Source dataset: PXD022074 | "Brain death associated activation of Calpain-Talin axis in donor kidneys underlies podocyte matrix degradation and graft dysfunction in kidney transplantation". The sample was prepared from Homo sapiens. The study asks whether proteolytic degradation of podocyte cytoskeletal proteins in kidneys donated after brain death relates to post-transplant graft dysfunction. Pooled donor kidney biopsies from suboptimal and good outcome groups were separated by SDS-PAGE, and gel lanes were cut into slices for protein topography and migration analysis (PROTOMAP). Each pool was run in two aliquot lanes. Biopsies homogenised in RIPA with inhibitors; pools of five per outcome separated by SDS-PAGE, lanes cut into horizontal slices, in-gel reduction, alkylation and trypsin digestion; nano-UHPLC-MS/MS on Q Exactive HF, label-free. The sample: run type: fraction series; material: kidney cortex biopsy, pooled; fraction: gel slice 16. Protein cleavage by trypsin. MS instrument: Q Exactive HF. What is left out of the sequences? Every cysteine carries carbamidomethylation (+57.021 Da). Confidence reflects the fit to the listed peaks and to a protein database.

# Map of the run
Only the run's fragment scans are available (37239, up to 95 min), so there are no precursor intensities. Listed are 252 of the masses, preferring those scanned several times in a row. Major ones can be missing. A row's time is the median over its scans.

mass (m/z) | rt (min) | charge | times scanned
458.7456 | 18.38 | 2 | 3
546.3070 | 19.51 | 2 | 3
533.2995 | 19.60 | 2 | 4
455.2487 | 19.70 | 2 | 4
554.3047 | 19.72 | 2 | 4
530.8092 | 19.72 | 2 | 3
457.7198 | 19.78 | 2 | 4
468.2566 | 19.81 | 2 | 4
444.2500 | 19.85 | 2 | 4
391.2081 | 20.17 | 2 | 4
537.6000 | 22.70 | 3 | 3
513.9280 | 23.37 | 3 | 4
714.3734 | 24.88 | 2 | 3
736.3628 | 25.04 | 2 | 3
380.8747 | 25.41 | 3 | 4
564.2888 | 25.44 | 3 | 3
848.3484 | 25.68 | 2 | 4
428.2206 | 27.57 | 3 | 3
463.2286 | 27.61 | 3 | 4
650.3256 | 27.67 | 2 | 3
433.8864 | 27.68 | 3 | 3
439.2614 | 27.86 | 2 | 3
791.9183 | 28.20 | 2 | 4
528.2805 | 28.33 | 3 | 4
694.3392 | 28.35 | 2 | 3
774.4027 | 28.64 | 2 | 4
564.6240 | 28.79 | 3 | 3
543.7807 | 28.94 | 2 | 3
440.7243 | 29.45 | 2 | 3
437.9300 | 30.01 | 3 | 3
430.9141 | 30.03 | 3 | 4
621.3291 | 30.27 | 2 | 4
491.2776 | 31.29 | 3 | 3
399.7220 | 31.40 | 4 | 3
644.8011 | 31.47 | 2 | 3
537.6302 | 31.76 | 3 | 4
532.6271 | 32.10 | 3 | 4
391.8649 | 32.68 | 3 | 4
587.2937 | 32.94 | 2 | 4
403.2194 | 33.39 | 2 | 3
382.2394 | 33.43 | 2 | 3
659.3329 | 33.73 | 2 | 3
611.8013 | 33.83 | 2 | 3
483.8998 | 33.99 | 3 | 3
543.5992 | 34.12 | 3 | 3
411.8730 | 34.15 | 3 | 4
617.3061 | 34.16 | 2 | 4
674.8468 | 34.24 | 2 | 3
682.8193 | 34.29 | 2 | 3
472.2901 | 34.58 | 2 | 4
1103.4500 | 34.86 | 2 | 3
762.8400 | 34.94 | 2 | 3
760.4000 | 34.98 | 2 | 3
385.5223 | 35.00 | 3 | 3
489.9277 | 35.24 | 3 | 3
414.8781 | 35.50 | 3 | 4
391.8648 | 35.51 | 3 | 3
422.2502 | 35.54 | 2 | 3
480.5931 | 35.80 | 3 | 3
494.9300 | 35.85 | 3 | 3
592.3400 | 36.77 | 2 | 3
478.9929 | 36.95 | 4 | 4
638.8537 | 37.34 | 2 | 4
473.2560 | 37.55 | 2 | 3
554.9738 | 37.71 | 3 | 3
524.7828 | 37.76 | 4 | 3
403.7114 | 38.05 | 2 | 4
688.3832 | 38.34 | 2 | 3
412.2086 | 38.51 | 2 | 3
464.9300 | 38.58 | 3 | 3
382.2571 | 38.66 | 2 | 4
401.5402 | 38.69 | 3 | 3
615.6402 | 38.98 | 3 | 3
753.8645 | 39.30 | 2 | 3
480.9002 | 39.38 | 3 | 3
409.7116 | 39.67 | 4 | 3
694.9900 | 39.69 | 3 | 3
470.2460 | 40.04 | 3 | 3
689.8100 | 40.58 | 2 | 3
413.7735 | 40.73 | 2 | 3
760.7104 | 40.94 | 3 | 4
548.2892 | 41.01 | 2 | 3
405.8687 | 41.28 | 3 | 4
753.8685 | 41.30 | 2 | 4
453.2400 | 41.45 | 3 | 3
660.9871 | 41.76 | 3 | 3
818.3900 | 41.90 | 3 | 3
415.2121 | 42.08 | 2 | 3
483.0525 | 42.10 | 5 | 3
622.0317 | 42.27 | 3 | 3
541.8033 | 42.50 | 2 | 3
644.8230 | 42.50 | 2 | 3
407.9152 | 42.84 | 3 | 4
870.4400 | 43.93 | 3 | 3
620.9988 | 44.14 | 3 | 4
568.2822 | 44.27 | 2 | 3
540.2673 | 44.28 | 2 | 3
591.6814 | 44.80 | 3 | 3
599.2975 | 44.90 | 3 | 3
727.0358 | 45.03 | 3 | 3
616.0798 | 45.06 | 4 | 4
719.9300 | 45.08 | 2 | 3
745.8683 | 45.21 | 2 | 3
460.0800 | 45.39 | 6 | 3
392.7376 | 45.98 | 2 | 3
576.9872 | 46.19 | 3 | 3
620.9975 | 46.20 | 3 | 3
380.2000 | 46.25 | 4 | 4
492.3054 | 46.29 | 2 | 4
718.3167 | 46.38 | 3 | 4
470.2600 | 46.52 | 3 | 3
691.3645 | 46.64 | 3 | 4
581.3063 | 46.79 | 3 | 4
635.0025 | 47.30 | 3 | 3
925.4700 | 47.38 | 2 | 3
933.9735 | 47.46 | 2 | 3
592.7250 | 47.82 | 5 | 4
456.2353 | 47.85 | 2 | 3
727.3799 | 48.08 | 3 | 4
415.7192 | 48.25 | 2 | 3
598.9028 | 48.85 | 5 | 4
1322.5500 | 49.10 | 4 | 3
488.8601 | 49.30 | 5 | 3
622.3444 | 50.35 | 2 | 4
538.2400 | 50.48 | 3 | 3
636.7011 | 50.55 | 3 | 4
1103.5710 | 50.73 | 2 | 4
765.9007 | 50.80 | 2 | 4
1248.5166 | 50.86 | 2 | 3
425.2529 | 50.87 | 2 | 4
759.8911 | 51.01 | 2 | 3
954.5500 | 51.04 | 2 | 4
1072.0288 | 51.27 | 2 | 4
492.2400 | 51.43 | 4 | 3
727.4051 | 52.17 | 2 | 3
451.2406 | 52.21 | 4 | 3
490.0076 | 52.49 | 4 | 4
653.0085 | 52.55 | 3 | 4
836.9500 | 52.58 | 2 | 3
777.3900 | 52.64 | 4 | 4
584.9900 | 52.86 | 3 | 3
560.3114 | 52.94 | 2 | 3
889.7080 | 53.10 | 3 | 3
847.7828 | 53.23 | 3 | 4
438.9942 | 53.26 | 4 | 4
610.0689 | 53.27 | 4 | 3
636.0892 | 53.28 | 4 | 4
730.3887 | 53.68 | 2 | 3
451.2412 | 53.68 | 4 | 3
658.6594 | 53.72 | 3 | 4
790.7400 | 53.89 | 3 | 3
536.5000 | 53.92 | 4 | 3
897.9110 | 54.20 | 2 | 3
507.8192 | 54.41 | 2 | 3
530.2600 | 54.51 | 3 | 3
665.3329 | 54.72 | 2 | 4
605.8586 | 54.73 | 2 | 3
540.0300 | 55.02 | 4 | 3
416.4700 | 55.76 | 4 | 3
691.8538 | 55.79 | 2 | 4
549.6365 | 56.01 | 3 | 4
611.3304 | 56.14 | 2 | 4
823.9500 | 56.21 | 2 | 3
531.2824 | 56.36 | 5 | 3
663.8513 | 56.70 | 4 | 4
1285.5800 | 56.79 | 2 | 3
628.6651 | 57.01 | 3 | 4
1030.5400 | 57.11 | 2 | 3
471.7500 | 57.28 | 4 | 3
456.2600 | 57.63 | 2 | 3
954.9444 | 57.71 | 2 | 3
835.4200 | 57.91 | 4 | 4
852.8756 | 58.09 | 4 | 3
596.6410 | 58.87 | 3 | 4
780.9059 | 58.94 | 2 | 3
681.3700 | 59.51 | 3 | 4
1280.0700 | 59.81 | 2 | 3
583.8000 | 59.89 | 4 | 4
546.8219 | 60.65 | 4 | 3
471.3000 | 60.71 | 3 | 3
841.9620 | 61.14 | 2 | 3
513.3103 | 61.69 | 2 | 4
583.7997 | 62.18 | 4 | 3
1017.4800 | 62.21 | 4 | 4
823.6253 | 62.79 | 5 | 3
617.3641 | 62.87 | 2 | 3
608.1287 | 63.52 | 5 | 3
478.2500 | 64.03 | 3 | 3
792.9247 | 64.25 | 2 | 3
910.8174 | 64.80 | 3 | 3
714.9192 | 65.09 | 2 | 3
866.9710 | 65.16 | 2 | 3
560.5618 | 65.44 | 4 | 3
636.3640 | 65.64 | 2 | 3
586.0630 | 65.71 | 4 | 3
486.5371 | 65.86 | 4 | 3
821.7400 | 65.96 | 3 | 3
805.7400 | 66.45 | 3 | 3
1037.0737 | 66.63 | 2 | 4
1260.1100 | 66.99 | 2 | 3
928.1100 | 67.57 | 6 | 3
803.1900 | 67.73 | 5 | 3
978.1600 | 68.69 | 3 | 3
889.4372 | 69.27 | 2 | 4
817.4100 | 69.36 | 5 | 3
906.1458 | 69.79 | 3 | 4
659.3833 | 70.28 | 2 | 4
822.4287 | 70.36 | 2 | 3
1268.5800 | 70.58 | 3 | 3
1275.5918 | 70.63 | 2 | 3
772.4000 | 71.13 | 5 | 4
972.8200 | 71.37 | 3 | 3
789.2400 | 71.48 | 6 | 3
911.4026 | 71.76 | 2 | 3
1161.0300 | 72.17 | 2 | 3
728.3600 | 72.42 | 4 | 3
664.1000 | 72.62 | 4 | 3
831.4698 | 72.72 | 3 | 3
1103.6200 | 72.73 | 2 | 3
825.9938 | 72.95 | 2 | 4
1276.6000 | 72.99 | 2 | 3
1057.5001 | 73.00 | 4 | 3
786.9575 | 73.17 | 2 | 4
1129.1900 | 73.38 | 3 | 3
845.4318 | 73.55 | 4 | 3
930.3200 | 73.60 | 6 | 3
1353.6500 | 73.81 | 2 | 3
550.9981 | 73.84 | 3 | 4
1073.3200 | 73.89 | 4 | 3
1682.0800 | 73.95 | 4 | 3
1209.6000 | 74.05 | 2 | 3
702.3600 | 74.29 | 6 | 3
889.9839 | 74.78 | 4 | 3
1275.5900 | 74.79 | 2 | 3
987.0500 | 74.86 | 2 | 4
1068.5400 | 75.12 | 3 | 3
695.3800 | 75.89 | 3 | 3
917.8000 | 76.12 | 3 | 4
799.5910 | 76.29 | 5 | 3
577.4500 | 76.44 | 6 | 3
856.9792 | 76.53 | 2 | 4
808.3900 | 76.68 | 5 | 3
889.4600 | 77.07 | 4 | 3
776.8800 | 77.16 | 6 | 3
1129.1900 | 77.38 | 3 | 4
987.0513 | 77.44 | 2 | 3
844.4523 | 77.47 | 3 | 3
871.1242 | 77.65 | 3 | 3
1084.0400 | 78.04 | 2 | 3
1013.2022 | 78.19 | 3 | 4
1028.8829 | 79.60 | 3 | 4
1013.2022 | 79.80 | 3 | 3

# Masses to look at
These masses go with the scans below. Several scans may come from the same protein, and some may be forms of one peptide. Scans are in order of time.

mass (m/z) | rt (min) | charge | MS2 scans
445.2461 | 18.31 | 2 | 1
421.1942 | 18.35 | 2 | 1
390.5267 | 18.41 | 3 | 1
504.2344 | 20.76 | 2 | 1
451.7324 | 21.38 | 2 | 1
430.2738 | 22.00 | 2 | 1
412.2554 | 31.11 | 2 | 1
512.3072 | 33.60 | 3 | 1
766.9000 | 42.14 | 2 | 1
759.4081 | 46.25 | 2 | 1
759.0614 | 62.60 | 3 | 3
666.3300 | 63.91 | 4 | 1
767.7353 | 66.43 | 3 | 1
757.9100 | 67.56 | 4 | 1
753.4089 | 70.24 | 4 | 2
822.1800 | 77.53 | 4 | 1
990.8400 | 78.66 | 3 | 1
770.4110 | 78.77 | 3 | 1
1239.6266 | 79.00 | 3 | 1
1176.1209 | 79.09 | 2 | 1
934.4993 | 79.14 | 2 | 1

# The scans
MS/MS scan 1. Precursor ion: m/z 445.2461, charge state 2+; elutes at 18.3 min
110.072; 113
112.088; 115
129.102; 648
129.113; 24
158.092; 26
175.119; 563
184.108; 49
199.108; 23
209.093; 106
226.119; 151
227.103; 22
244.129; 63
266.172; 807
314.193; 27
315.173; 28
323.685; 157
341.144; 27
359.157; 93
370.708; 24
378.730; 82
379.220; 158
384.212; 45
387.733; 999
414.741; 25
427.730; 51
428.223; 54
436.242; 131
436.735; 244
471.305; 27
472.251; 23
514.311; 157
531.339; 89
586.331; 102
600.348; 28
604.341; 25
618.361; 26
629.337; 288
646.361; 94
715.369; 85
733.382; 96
Labelled peaks: 175.119 -> y1, 531.339 -> y4, 266.172 -> y4++, 646.361 -> y5, 323.685 -> y5++, 387.733 -> y6++, 244.129 -> b2, 359.157 -> b3, 715.369 -> b6, 158.092 -> y1-NH3, 314.193 -> y2-NH3, 514.311 -> y4-NH3, 629.337 -> y5-NH3, 315.173 -> y5-NH3++, 378.730 -> y6-H2O++, 379.220 -> y6-NH3++, 226.119 -> b2-H2O, 227.103 -> b2-NH3, 341.144 -> b3-H2O, 436.242 -> prec-H2O++, 436.735 -> prec-NH3++, 472.251 -> internal DSIR, 112.088 -> imm R-NH3, 129.113 -> imm R
Possible sequences: {"DKDSIRR": "85%"}

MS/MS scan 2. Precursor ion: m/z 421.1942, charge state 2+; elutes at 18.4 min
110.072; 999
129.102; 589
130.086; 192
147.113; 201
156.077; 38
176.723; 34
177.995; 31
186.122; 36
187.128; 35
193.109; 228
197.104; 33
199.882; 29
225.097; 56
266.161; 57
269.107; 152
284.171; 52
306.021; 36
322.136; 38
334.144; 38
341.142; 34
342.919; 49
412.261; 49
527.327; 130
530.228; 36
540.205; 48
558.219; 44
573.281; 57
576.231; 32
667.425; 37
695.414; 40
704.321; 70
Labelled peaks: 147.113 -> y1, 284.171 -> y2, 573.281 -> y5, 704.321 -> y6, 269.107 -> b2, 558.219 -> b5, 129.102 -> y1-H2O, 130.086 -> y1-NH3, 266.161 -> y2-H2O, 322.136 -> b3-H2O, 540.205 -> b5-H2O, 197.104 -> internal SH-CO, 225.097 -> internal SH, 110.072 -> imm H
Possible sequences: {"HMAMSHK": "98%"}

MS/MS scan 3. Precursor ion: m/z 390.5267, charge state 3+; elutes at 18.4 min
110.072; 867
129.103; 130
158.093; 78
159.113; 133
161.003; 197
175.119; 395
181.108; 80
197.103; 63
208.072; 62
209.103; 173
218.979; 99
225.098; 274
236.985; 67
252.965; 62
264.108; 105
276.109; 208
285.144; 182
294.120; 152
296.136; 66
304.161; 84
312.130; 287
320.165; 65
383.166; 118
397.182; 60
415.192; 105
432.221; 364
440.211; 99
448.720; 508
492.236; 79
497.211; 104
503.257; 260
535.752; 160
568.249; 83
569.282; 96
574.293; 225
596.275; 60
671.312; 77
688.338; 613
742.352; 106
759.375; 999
Labelled peaks: 175.119 -> y1, 304.161 -> y2, 432.221 -> y3, 503.257 -> y4, 574.293 -> y5, 688.338 -> y6, 759.375 -> y7, 448.720 -> y8++, 492.236 -> y9++, 535.752 -> y10++, 596.275 -> b6, 158.093 -> y1-NH3, 415.192 -> y3-NH3, 671.312 -> y6-NH3, 742.352 -> y7-NH3, 440.211 -> y8-NH3++, 159.113 -> a2, 181.108 -> internal HA-CO, 197.103 -> internal SH-CO, 209.103 -> internal HA, 225.098 -> internal SH, 294.120 -> internal SSH-H2O, 296.136 -> internal SHA, 312.130 -> internal SSH, 383.166 -> internal SSHA, 110.072 -> imm H
Possible sequences: {"VSSHANAAQER": "99%"}

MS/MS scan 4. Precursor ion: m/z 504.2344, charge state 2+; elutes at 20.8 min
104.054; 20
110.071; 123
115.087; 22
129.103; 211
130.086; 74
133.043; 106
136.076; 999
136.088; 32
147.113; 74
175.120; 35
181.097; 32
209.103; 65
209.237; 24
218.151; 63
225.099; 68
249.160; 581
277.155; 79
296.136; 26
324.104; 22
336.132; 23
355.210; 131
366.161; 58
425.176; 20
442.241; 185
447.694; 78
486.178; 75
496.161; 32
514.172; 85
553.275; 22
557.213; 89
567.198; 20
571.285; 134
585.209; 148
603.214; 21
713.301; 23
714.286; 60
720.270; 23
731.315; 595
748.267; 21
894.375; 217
Labelled peaks: 147.113 -> y1, 218.151 -> y2, 355.210 -> y3, 442.241 -> y4, 571.285 -> y5, 731.315 -> y6, 366.161 -> y6++, 894.375 -> y7, 447.694 -> y7++, 277.155 -> b2, 129.103 -> y1-H2O, 130.086 -> y1-NH3, 553.275 -> y5-H2O, 713.301 -> y6-H2O, 714.286 -> y6-NH3, 249.160 -> a2, 209.103 -> internal HA, 225.099 -> internal SH, 296.136 -> internal SHA, 324.104 -> internal YC, 425.176 -> internal ESHA, 514.172 -> internal CESH, 110.071 -> imm H, 133.043 -> imm C(cam), 136.076 -> imm Y
Possible sequences: {"LYCESHAK": "99%"}

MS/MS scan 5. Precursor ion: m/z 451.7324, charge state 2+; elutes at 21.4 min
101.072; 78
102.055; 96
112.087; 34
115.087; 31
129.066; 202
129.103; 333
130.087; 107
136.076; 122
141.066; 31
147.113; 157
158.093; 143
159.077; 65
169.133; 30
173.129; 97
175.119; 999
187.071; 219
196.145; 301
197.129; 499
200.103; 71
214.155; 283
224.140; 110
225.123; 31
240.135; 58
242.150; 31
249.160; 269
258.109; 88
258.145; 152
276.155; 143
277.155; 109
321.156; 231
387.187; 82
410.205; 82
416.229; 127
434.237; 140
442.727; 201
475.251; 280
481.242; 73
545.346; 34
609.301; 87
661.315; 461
Labelled peaks: 147.113 -> y1, 276.155 -> y2, 475.251 -> y4, 661.315 -> y6, 242.150 -> b2, 129.103 -> y1-H2O, 130.087 -> y1-NH3, 258.145 -> y2-H2O, 387.187 -> y3-NH3, 224.140 -> b2-H2O, 225.123 -> b2-NH3, 410.205 -> b4-H2O, 481.242 -> b5-H2O, 609.301 -> b6-H2O, 101.072 -> a1, 214.155 -> a2, 442.727 -> prec-H2O++, 258.109 -> internal GEA, 102.055 -> imm E
Possible sequences: {"QIGEAQEK": "98%"}

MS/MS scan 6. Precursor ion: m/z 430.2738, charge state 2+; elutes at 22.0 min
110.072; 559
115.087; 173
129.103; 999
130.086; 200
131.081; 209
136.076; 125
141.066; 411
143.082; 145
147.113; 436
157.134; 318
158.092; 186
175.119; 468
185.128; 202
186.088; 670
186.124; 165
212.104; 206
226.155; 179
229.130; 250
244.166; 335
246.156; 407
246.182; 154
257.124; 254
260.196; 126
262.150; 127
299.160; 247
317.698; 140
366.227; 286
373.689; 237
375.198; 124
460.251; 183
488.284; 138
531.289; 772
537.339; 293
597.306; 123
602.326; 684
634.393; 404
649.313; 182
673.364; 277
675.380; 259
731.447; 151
Labelled peaks: 147.113 -> y1, 244.166 -> y2, 537.339 -> y5, 634.393 -> y6, 317.698 -> y6++, 731.447 -> y7, 366.227 -> y7++, 226.155 -> b2, 129.103 -> y1-H2O, 130.086 -> y1-NH3, 488.284 -> internal PPPPV
Possible sequences: {"KPPPPVPK": "99%"}

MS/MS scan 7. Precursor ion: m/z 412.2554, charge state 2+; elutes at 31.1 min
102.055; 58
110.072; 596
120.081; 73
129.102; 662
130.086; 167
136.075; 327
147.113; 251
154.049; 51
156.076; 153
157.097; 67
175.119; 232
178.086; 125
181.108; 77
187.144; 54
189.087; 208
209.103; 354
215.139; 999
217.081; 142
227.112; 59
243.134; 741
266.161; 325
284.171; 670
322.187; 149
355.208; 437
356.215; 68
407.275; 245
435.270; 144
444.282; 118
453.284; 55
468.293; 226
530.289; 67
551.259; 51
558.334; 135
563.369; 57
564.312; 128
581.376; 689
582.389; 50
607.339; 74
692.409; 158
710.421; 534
Labelled peaks: 147.113 -> y1, 284.171 -> y2, 355.208 -> y3, 468.293 -> y4, 581.376 -> y5, 710.421 -> y6, 243.134 -> b2, 356.215 -> b3, 129.102 -> y1-H2O, 130.086 -> y1-NH3, 266.161 -> y2-H2O, 692.409 -> y6-H2O, 215.139 -> a2, 181.108 -> internal AH-CO, 209.103 -> internal AH, 322.187 -> internal LAH, 435.270 -> internal LLAH, 102.055 -> imm E, 110.072 -> imm H
Possible sequences: {"IELLAHK": "99%"}

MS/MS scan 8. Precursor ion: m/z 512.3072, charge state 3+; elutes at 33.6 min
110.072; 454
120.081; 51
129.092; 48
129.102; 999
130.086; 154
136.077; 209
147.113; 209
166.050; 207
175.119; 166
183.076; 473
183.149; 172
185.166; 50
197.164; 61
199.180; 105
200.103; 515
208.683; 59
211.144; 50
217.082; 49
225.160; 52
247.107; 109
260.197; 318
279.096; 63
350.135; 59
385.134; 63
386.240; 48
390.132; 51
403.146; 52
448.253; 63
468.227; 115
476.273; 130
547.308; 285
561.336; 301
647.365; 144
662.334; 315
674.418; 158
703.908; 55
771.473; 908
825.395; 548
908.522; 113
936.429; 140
Labelled peaks: 175.119 -> y1, 448.253 -> y4, 561.336 -> y5, 674.418 -> y6, 771.473 -> y7, 386.240 -> y7++, 908.522 -> y8, 647.365 -> y12++, 703.908 -> y13++, 225.160 -> b2-NH3, 110.072 -> imm H
Possible sequences: {"KLVGTQHPLLTTAR": "99%"}

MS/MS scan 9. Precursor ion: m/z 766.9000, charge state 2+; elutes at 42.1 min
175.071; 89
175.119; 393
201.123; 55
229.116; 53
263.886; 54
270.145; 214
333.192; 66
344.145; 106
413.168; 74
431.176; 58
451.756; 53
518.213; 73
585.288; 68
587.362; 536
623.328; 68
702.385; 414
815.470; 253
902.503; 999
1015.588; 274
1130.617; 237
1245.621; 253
Labelled peaks: 175.119 -> y1, 587.362 -> y5, 702.385 -> y6, 815.470 -> y7, 902.503 -> y8, 451.756 -> y8++, 1015.588 -> y9, 1130.617 -> y10, 623.328 -> y11++, 175.071 -> b2, 518.213 -> b5, 270.145 -> b3-H2O, 201.123 -> internal SL, 344.145 -> internal LDD, 431.176 -> internal SLDD
Possible sequences: {"SSLDDLSIDGQVKR": "99%"}

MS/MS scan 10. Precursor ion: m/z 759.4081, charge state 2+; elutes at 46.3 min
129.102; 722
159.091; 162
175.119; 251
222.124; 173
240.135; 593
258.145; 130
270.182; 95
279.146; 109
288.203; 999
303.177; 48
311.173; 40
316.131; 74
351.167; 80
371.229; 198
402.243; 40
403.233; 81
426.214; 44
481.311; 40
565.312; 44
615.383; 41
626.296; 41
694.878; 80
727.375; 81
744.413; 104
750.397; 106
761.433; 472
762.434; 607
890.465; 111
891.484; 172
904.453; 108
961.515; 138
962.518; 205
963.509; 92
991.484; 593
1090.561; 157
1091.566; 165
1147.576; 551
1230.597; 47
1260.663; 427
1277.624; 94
Labelled peaks: 175.119 -> y1, 288.203 -> y2, 403.233 -> y3, 615.383 -> y5, 744.413 -> y6, 904.453 -> y7, 991.484 -> y8, 1090.561 -> y9, 1147.576 -> y10, 1260.663 -> y11, 694.878 -> y12++, 258.145 -> b2, 371.229 -> b3, 1230.597 -> b11, 240.135 -> b2-H2O, 750.397 -> prec-H2O++, 270.182 -> internal LGV, 1091.566 -> y9 iso1
Possible sequences: {"EKLGVSCEVIDLR": "90%"}

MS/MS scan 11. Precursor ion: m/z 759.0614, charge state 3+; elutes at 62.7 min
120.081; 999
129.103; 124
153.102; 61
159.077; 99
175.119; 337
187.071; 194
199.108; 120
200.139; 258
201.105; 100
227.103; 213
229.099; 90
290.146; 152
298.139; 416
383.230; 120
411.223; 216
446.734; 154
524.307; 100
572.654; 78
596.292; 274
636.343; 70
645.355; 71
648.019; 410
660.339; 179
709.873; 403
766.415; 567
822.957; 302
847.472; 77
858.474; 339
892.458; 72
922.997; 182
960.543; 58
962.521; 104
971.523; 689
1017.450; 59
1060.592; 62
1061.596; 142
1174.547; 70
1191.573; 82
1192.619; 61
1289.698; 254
Labelled peaks: 175.119 -> y1, 290.146 -> y2, 892.458 -> y7, 446.734 -> y7++, 1191.573 -> y10, 596.292 -> y10++, 660.339 -> y11++, 709.873 -> y12++, 766.415 -> y13++, 822.957 -> y14++, 858.474 -> y15++, 922.997 -> y16++, 971.523 -> y17++, 648.019 -> y17+++, 187.071 -> b2, 1174.547 -> y10-NH3, 962.521 -> y17-H2O++, 159.077 -> a2, 199.108 -> internal PE-CO, 227.103 -> internal PE, 298.139 -> internal PEA, 411.223 -> internal PEAI, 524.307 -> internal PEAII, 120.081 -> imm F
Possible sequences: {"DAFPEAIIVKPSDIFGREDR": "99%"}

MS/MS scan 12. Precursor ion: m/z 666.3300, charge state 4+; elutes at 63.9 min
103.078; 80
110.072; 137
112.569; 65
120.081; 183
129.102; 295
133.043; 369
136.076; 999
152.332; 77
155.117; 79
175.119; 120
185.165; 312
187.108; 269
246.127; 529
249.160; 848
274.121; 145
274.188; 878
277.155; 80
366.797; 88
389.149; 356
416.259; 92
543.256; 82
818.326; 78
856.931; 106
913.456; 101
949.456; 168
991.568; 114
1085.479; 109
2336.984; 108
Labelled peaks: 175.119 -> y1, 274.188 -> y2, 991.568 -> y8, 913.456 -> y15++, 277.155 -> b2, 949.456 -> b8, 249.160 -> a2, 389.149 -> internal CLD, 110.072 -> imm H, 120.081 -> imm F, 133.043 -> imm C(cam), 136.076 -> imm Y
Possible sequences: {"YICLDVANGYSEHFVEFVKDVR via the M+2 peak": "65%", "YICLDVAN(+0.98)GYSEHFVEFVKDVR via the M+1 peak": "25%"}
The 1 Da shift has two readings: isotope or deamidation.

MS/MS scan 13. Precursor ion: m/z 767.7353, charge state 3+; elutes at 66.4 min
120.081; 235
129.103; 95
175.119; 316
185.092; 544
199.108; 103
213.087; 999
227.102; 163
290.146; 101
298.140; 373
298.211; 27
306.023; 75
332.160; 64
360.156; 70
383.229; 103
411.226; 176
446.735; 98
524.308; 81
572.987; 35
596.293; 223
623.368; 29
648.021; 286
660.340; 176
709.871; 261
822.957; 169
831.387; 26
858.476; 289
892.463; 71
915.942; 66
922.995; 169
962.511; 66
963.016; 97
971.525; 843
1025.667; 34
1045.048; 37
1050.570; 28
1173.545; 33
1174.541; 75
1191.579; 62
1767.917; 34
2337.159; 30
Compared with scan 11, the neutral mass is about 26.02 Da heavier. The peaks in common include scan 11's y10++, y11++, y12++, y14++, y15++, y16++, y17++ and y17+++. Moved by the same mass: that scan's b2 to 213.087.
Labelled peaks: 175.119 -> y1, 290.146 -> y2, 892.463 -> y7, 446.735 -> y7++, 1191.579 -> y10, 596.293 -> y10++, 660.340 -> y11++, 709.871 -> y12++, 822.957 -> y14++, 858.476 -> y15++, 922.995 -> y16++, 971.525 -> y17++, 648.021 -> y17+++, 1045.048 -> y18++, 213.087 -> b2, 360.156 -> b3, 1174.541 -> y10-NH3, 962.511 -> y17-H2O++, 963.016 -> y17-NH3++, 185.092 -> a2, 332.160 -> a3, 199.108 -> internal PE-CO, 227.102 -> internal PE, 298.140 -> internal PEA, 298.211 -> internal AII, 411.226 -> internal PEAI, 524.308 -> internal PEAII, 120.081 -> imm F
Possible sequences: {"(+26.02)-DAFPEAIIVKPSDIFGREDR": "85%"}

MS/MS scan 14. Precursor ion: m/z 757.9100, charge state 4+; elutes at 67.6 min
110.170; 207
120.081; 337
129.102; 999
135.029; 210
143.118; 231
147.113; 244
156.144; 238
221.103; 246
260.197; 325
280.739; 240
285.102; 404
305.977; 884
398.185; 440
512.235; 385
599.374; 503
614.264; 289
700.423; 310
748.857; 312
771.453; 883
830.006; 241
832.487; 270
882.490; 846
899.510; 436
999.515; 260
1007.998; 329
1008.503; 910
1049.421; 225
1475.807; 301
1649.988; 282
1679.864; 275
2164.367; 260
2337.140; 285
Labelled peaks: 147.113 -> y1, 260.197 -> y2, 599.374 -> y5, 700.423 -> y6, 771.453 -> y7, 899.510 -> y8, 285.102 -> b2, 398.185 -> b3, 614.264 -> b5, 1007.998 -> b18++, 129.102 -> y1-H2O, 882.490 -> y8-NH3, 221.103 -> b2-CH4SO, 512.235 -> internal PGLED, 1008.503 -> b18++ iso1
Possible sequences: {"M(+15.99)HITDMKLPHLPGLEDLGIQATPLELK via the M+2 peak": "90%"}

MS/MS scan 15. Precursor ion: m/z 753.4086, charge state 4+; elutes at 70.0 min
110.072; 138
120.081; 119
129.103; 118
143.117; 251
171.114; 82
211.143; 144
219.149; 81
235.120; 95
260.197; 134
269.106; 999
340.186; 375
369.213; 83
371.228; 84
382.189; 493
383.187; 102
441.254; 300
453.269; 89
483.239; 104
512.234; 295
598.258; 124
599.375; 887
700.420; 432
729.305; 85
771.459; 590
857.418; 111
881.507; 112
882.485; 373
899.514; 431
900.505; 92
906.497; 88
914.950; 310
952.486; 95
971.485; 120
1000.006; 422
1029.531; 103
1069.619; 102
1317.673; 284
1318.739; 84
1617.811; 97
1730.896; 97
Labelled peaks: 260.197 -> y2, 599.375 -> y5, 700.420 -> y6, 771.459 -> y7, 899.514 -> y8, 1069.619 -> y10, 269.106 -> b2, 382.189 -> b3, 483.239 -> b4, 598.258 -> b5, 729.305 -> b6, 1317.673 -> b11, 914.950 -> b16++, 971.485 -> b17++, 1000.006 -> b18++, 129.103 -> y1-H2O, 371.228 -> y3-H2O, 881.507 -> y8-H2O, 882.485 -> y8-NH3, 441.254 -> y8-H2O++, 143.117 -> internal GL-CO, 171.114 -> internal GL, 211.143 -> internal LP, 235.120 -> internal PH, 340.186 -> internal PLE, 453.269 -> internal PLEL, 512.234 -> internal PGLED, 110.072 -> imm H
Possible sequences: {"MHITDMKLPHLPGLEDLGIQATPLELK": "99%"}

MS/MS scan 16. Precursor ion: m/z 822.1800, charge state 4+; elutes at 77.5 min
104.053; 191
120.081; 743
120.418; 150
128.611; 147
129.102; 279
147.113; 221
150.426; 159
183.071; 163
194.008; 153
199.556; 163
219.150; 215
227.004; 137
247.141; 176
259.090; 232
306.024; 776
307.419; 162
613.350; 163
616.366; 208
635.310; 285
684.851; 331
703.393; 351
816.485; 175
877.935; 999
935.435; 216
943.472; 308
Labelled peaks: 147.113 -> y1, 616.366 -> y6, 703.393 -> y7, 816.485 -> y8, 635.310 -> b11++, 684.851 -> b12++, 877.935 -> b16++, 943.472 -> b17++, 129.102 -> y1-H2O, 104.053 -> imm M, 120.081 -> imm F
Possible sequences: {"RFPQHTIM(+15.99)AGNVVTGEMVEELILSGADIIK via the M+1 peak": "90%"}

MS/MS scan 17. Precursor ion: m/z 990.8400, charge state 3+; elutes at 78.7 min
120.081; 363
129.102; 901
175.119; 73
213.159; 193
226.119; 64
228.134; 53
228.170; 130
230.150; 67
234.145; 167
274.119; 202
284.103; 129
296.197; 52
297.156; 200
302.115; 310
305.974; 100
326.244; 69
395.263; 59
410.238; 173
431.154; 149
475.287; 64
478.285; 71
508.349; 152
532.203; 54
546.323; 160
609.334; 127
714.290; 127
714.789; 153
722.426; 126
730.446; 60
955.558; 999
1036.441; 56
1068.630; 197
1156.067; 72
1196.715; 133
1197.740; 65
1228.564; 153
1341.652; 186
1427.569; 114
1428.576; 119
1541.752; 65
Labelled peaks: 234.145 -> y2, 475.287 -> y4, 546.323 -> y5, 730.446 -> y7, 955.558 -> y9, 478.285 -> y9++, 1068.630 -> y10, 1196.715 -> y11, 302.115 -> b2, 431.154 -> b3, 532.203 -> b4, 1036.441 -> b8, 1427.569 -> b11, 714.290 -> b11++, 129.102 -> y1-H2O, 284.103 -> b2-H2O, 274.119 -> a2, 226.119 -> internal PQ, 228.170 -> internal VK, 230.150 -> internal TK, 297.156 -> internal PQA, 410.238 -> internal IPQA, 609.334 -> internal PQAIAQ, 120.081 -> imm F, 714.789 -> b11++ iso1, 1428.576 -> b11 iso1
Possible sequences: {"DWETKNFDFEDVFVKIPQAIAQLSK via the M+2 peak": "98%"}

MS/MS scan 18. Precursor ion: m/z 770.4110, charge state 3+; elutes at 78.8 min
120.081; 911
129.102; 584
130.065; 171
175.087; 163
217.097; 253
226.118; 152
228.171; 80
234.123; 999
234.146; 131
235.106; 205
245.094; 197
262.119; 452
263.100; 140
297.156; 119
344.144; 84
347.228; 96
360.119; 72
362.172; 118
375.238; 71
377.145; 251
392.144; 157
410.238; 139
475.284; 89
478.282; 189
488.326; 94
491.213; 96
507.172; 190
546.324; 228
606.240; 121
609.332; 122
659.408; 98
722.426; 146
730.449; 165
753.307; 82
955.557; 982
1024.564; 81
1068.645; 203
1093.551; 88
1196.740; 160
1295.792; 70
Labelled peaks: 234.146 -> y2, 347.228 -> y3, 475.284 -> y4, 546.324 -> y5, 659.408 -> y6, 730.449 -> y7, 955.557 -> y9, 478.282 -> y9++, 1068.645 -> y10, 1196.740 -> y11, 1295.792 -> y12, 1024.564 -> y18++, 262.119 -> b2, 377.145 -> b3, 129.102 -> y1-H2O, 245.094 -> b2-NH3, 360.119 -> b3-NH3, 234.123 -> a2, 226.118 -> internal PQ, 228.171 -> internal VK, 297.156 -> internal PQA, 344.144 -> internal EDV, 362.172 -> internal DVF, 375.238 -> internal FVK, 392.144 -> internal DFE, 410.238 -> internal IPQA, 488.326 -> internal FVKI, 491.213 -> internal FEDV, 507.172 -> internal DFED, 609.332 -> internal PQAIAQ, 120.081 -> imm F
Possible sequences: {"NFDFEDVFVKIPQAIAQLSK": "99%"}

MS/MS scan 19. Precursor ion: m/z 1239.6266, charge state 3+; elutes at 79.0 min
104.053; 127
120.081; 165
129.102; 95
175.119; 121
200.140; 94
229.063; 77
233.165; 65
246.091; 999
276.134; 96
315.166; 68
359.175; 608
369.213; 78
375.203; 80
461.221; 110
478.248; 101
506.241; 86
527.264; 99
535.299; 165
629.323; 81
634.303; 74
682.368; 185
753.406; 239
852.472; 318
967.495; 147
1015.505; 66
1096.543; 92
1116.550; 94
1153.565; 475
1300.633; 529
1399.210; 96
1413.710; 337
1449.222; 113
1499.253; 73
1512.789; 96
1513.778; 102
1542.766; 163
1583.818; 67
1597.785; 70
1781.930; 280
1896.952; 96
Labelled peaks: 175.119 -> y1, 535.299 -> y5, 682.368 -> y6, 753.406 -> y7, 852.472 -> y8, 967.495 -> y9, 1096.543 -> y10, 1153.565 -> y11, 1300.633 -> y12, 1413.710 -> y13, 1512.789 -> y14, 1583.818 -> y15, 1781.930 -> y17, 1896.952 -> y18, 246.091 -> b2, 359.175 -> b3, 506.241 -> b4, 634.303 -> b5, 229.063 -> b2-NH3, 478.248 -> a4, 200.140 -> internal AK, 276.134 -> internal FQ, 315.166 -> internal QSV, 369.213 -> internal PTAV, 375.203 -> internal NLF, 104.053 -> imm M, 120.081 -> imm F
Possible sequences: {"MNLFQSVTSALDNSLAKDPTAVIFGEDVAFGGVFR": "99%"}

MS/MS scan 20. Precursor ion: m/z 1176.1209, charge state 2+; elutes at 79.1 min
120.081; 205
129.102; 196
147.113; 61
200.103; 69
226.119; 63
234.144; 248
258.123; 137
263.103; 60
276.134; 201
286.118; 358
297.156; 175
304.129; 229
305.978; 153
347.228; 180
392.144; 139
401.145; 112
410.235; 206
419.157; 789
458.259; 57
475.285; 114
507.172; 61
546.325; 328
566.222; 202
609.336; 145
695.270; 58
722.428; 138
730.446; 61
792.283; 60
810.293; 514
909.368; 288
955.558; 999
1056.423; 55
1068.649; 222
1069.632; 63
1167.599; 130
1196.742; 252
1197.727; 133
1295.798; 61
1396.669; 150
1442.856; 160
Relative to scan 18, this peptide measures about 42.02 Da heavier. Recurring here: that scan's y3, y4, y5, y7, y9, y10, y11 and y12. Shifted by that mass: scan 18's b2 to 304.129, b3 to 419.157.
Labelled peaks: 147.113 -> y1, 234.144 -> y2, 347.228 -> y3, 475.285 -> y4, 546.325 -> y5, 730.446 -> y7, 955.558 -> y9, 1068.649 -> y10, 1196.742 -> y11, 1295.798 -> y12, 1442.856 -> y13, 304.129 -> b2, 419.157 -> b3, 566.222 -> b4, 695.270 -> b5, 810.293 -> b6, 909.368 -> b7, 1056.423 -> b8, 1396.669 -> b11, 129.102 -> y1-H2O, 458.259 -> y4-NH3, 286.118 -> b2-H2O, 401.145 -> b3-H2O, 792.283 -> b6-H2O, 276.134 -> a2, 1167.599 -> prec-NH3++, 200.103 -> internal QA, 226.119 -> internal PQ, 263.103 -> internal FD, 297.156 -> internal PQA, 392.144 -> internal DFE, 507.172 -> internal DFED, 609.336 -> internal PQAIAQ, 120.081 -> imm F
Possible sequences: {"(+42.01)-NFDFEDVFVKIPQAIAQLSK": "90%"}

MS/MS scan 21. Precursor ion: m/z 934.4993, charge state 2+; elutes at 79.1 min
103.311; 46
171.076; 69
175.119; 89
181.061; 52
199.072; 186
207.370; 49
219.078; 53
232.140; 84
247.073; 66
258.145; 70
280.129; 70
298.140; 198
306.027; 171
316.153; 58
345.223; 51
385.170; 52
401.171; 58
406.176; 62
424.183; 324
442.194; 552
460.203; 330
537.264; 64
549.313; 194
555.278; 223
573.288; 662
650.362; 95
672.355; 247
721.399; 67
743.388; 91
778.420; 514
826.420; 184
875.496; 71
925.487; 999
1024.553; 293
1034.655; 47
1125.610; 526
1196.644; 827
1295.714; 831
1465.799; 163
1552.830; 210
Labelled peaks: 175.119 -> y1, 232.140 -> y2, 345.223 -> y3, 549.313 -> y5, 650.362 -> y6, 721.399 -> y7, 778.420 -> y8, 925.487 -> y9, 1024.553 -> y10, 1125.610 -> y11, 1196.644 -> y12, 1295.714 -> y13, 1465.799 -> y15, 1552.830 -> y16, 316.153 -> b3, 460.203 -> b5, 573.288 -> b6, 672.355 -> b7, 743.388 -> b8, 199.072 -> b2-H2O, 298.140 -> b3-H2O, 385.170 -> b4-H2O, 442.194 -> b5-H2O, 555.278 -> b6-H2O, 826.420 -> b9-H2O, 258.145 -> internal SGI
Possible sequences: {"(+42.01)-SSVSGIVATVFGATGFLGR": "85%"}

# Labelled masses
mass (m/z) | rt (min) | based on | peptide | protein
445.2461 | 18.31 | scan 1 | DKDSIRR | NDUFA9
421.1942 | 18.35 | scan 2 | HMAMSHK | PDSS2
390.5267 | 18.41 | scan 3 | VSSHANAAQER | CAVIN3
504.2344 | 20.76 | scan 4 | LYCESHAK | PDLIM4
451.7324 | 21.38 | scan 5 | QIGEAQEK | PDSS2
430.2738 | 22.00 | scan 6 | KPPPPVPK | DLGAP4
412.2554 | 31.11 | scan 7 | IELLAHK | SIAE
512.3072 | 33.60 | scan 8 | KLVGTQHPLLTTAR | PDSS2
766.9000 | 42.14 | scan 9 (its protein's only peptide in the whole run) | SSLDDLSIDGQVKR | ABHD6 (rests on one peptide)
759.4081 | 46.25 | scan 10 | EKLGVSCEVIDLR | BCKDHB
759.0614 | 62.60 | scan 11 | DAFPEAIIVKPSDIFGREDR | NDUFA9
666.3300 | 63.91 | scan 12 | YICLDVANGYSEHFVEFVKDVR via the M+2 peak (uncertain) | GMPR2
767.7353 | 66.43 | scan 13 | (+26.02)-DAFPEAIIVKPSDIFGREDR | NDUFA9
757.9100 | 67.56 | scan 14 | M(+15.99)HITDMKLPHLPGLEDLGIQATPLELK via the M+2 peak | NDUFA9
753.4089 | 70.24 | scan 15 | MHITDMKLPHLPGLEDLGIQATPLELK | NDUFA9
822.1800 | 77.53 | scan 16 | RFPQHTIM(+15.99)AGNVVTGEMVEELILSGADIIK via the M+1 peak | GMPR2
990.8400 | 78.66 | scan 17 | DWETKNFDFEDVFVKIPQAIAQLSK via the M+2 peak | NDUFA9
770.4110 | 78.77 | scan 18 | NFDFEDVFVKIPQAIAQLSK | NDUFA9
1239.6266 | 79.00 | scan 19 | MNLFQSVTSALDNSLAKDPTAVIFGEDVAFGGVFR | BCKDHB
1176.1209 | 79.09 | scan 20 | (+42.01)-NFDFEDVFVKIPQAIAQLSK | NDUFA9
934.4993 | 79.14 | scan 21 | (+42.01)-SSVSGIVATVFGATGFLGR | NDUFA9

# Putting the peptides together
- Scans 1, 11, 13, 14, 15, 17, 18, 20 and 21: 6 peptides of NADH dehydrogenase [ubiquinone] 1 alpha subcomplex subunit 9, mitochondrial (NDUFA9, Q16795). These scans cover residues 49-67, 112-118, 133-157, 193-212 and 322-348 of its 377 residues.
- Scans 2, 5 and 8: 3 peptides of All trans-polyprenyl-diphosphate synthase PDSS2 (PDSS2, Q86YH6). These scans cover residues 86-99, 286-292 and 333-340 of its 399 residues.
- Scans 10 and 19: 2 peptides of 2-oxoisovalerate dehydrogenase subunit beta, mitochondrial (BCKDHB, P21953). These scans cover residues 71-105 and 293-305 of its 392 residues.
- Scans 12 and 16: 2 peptides of GMP reductase 2 (GMPR2, Q9P2T1). These scans cover residues 125-146 and 148-177 of its 348 residues.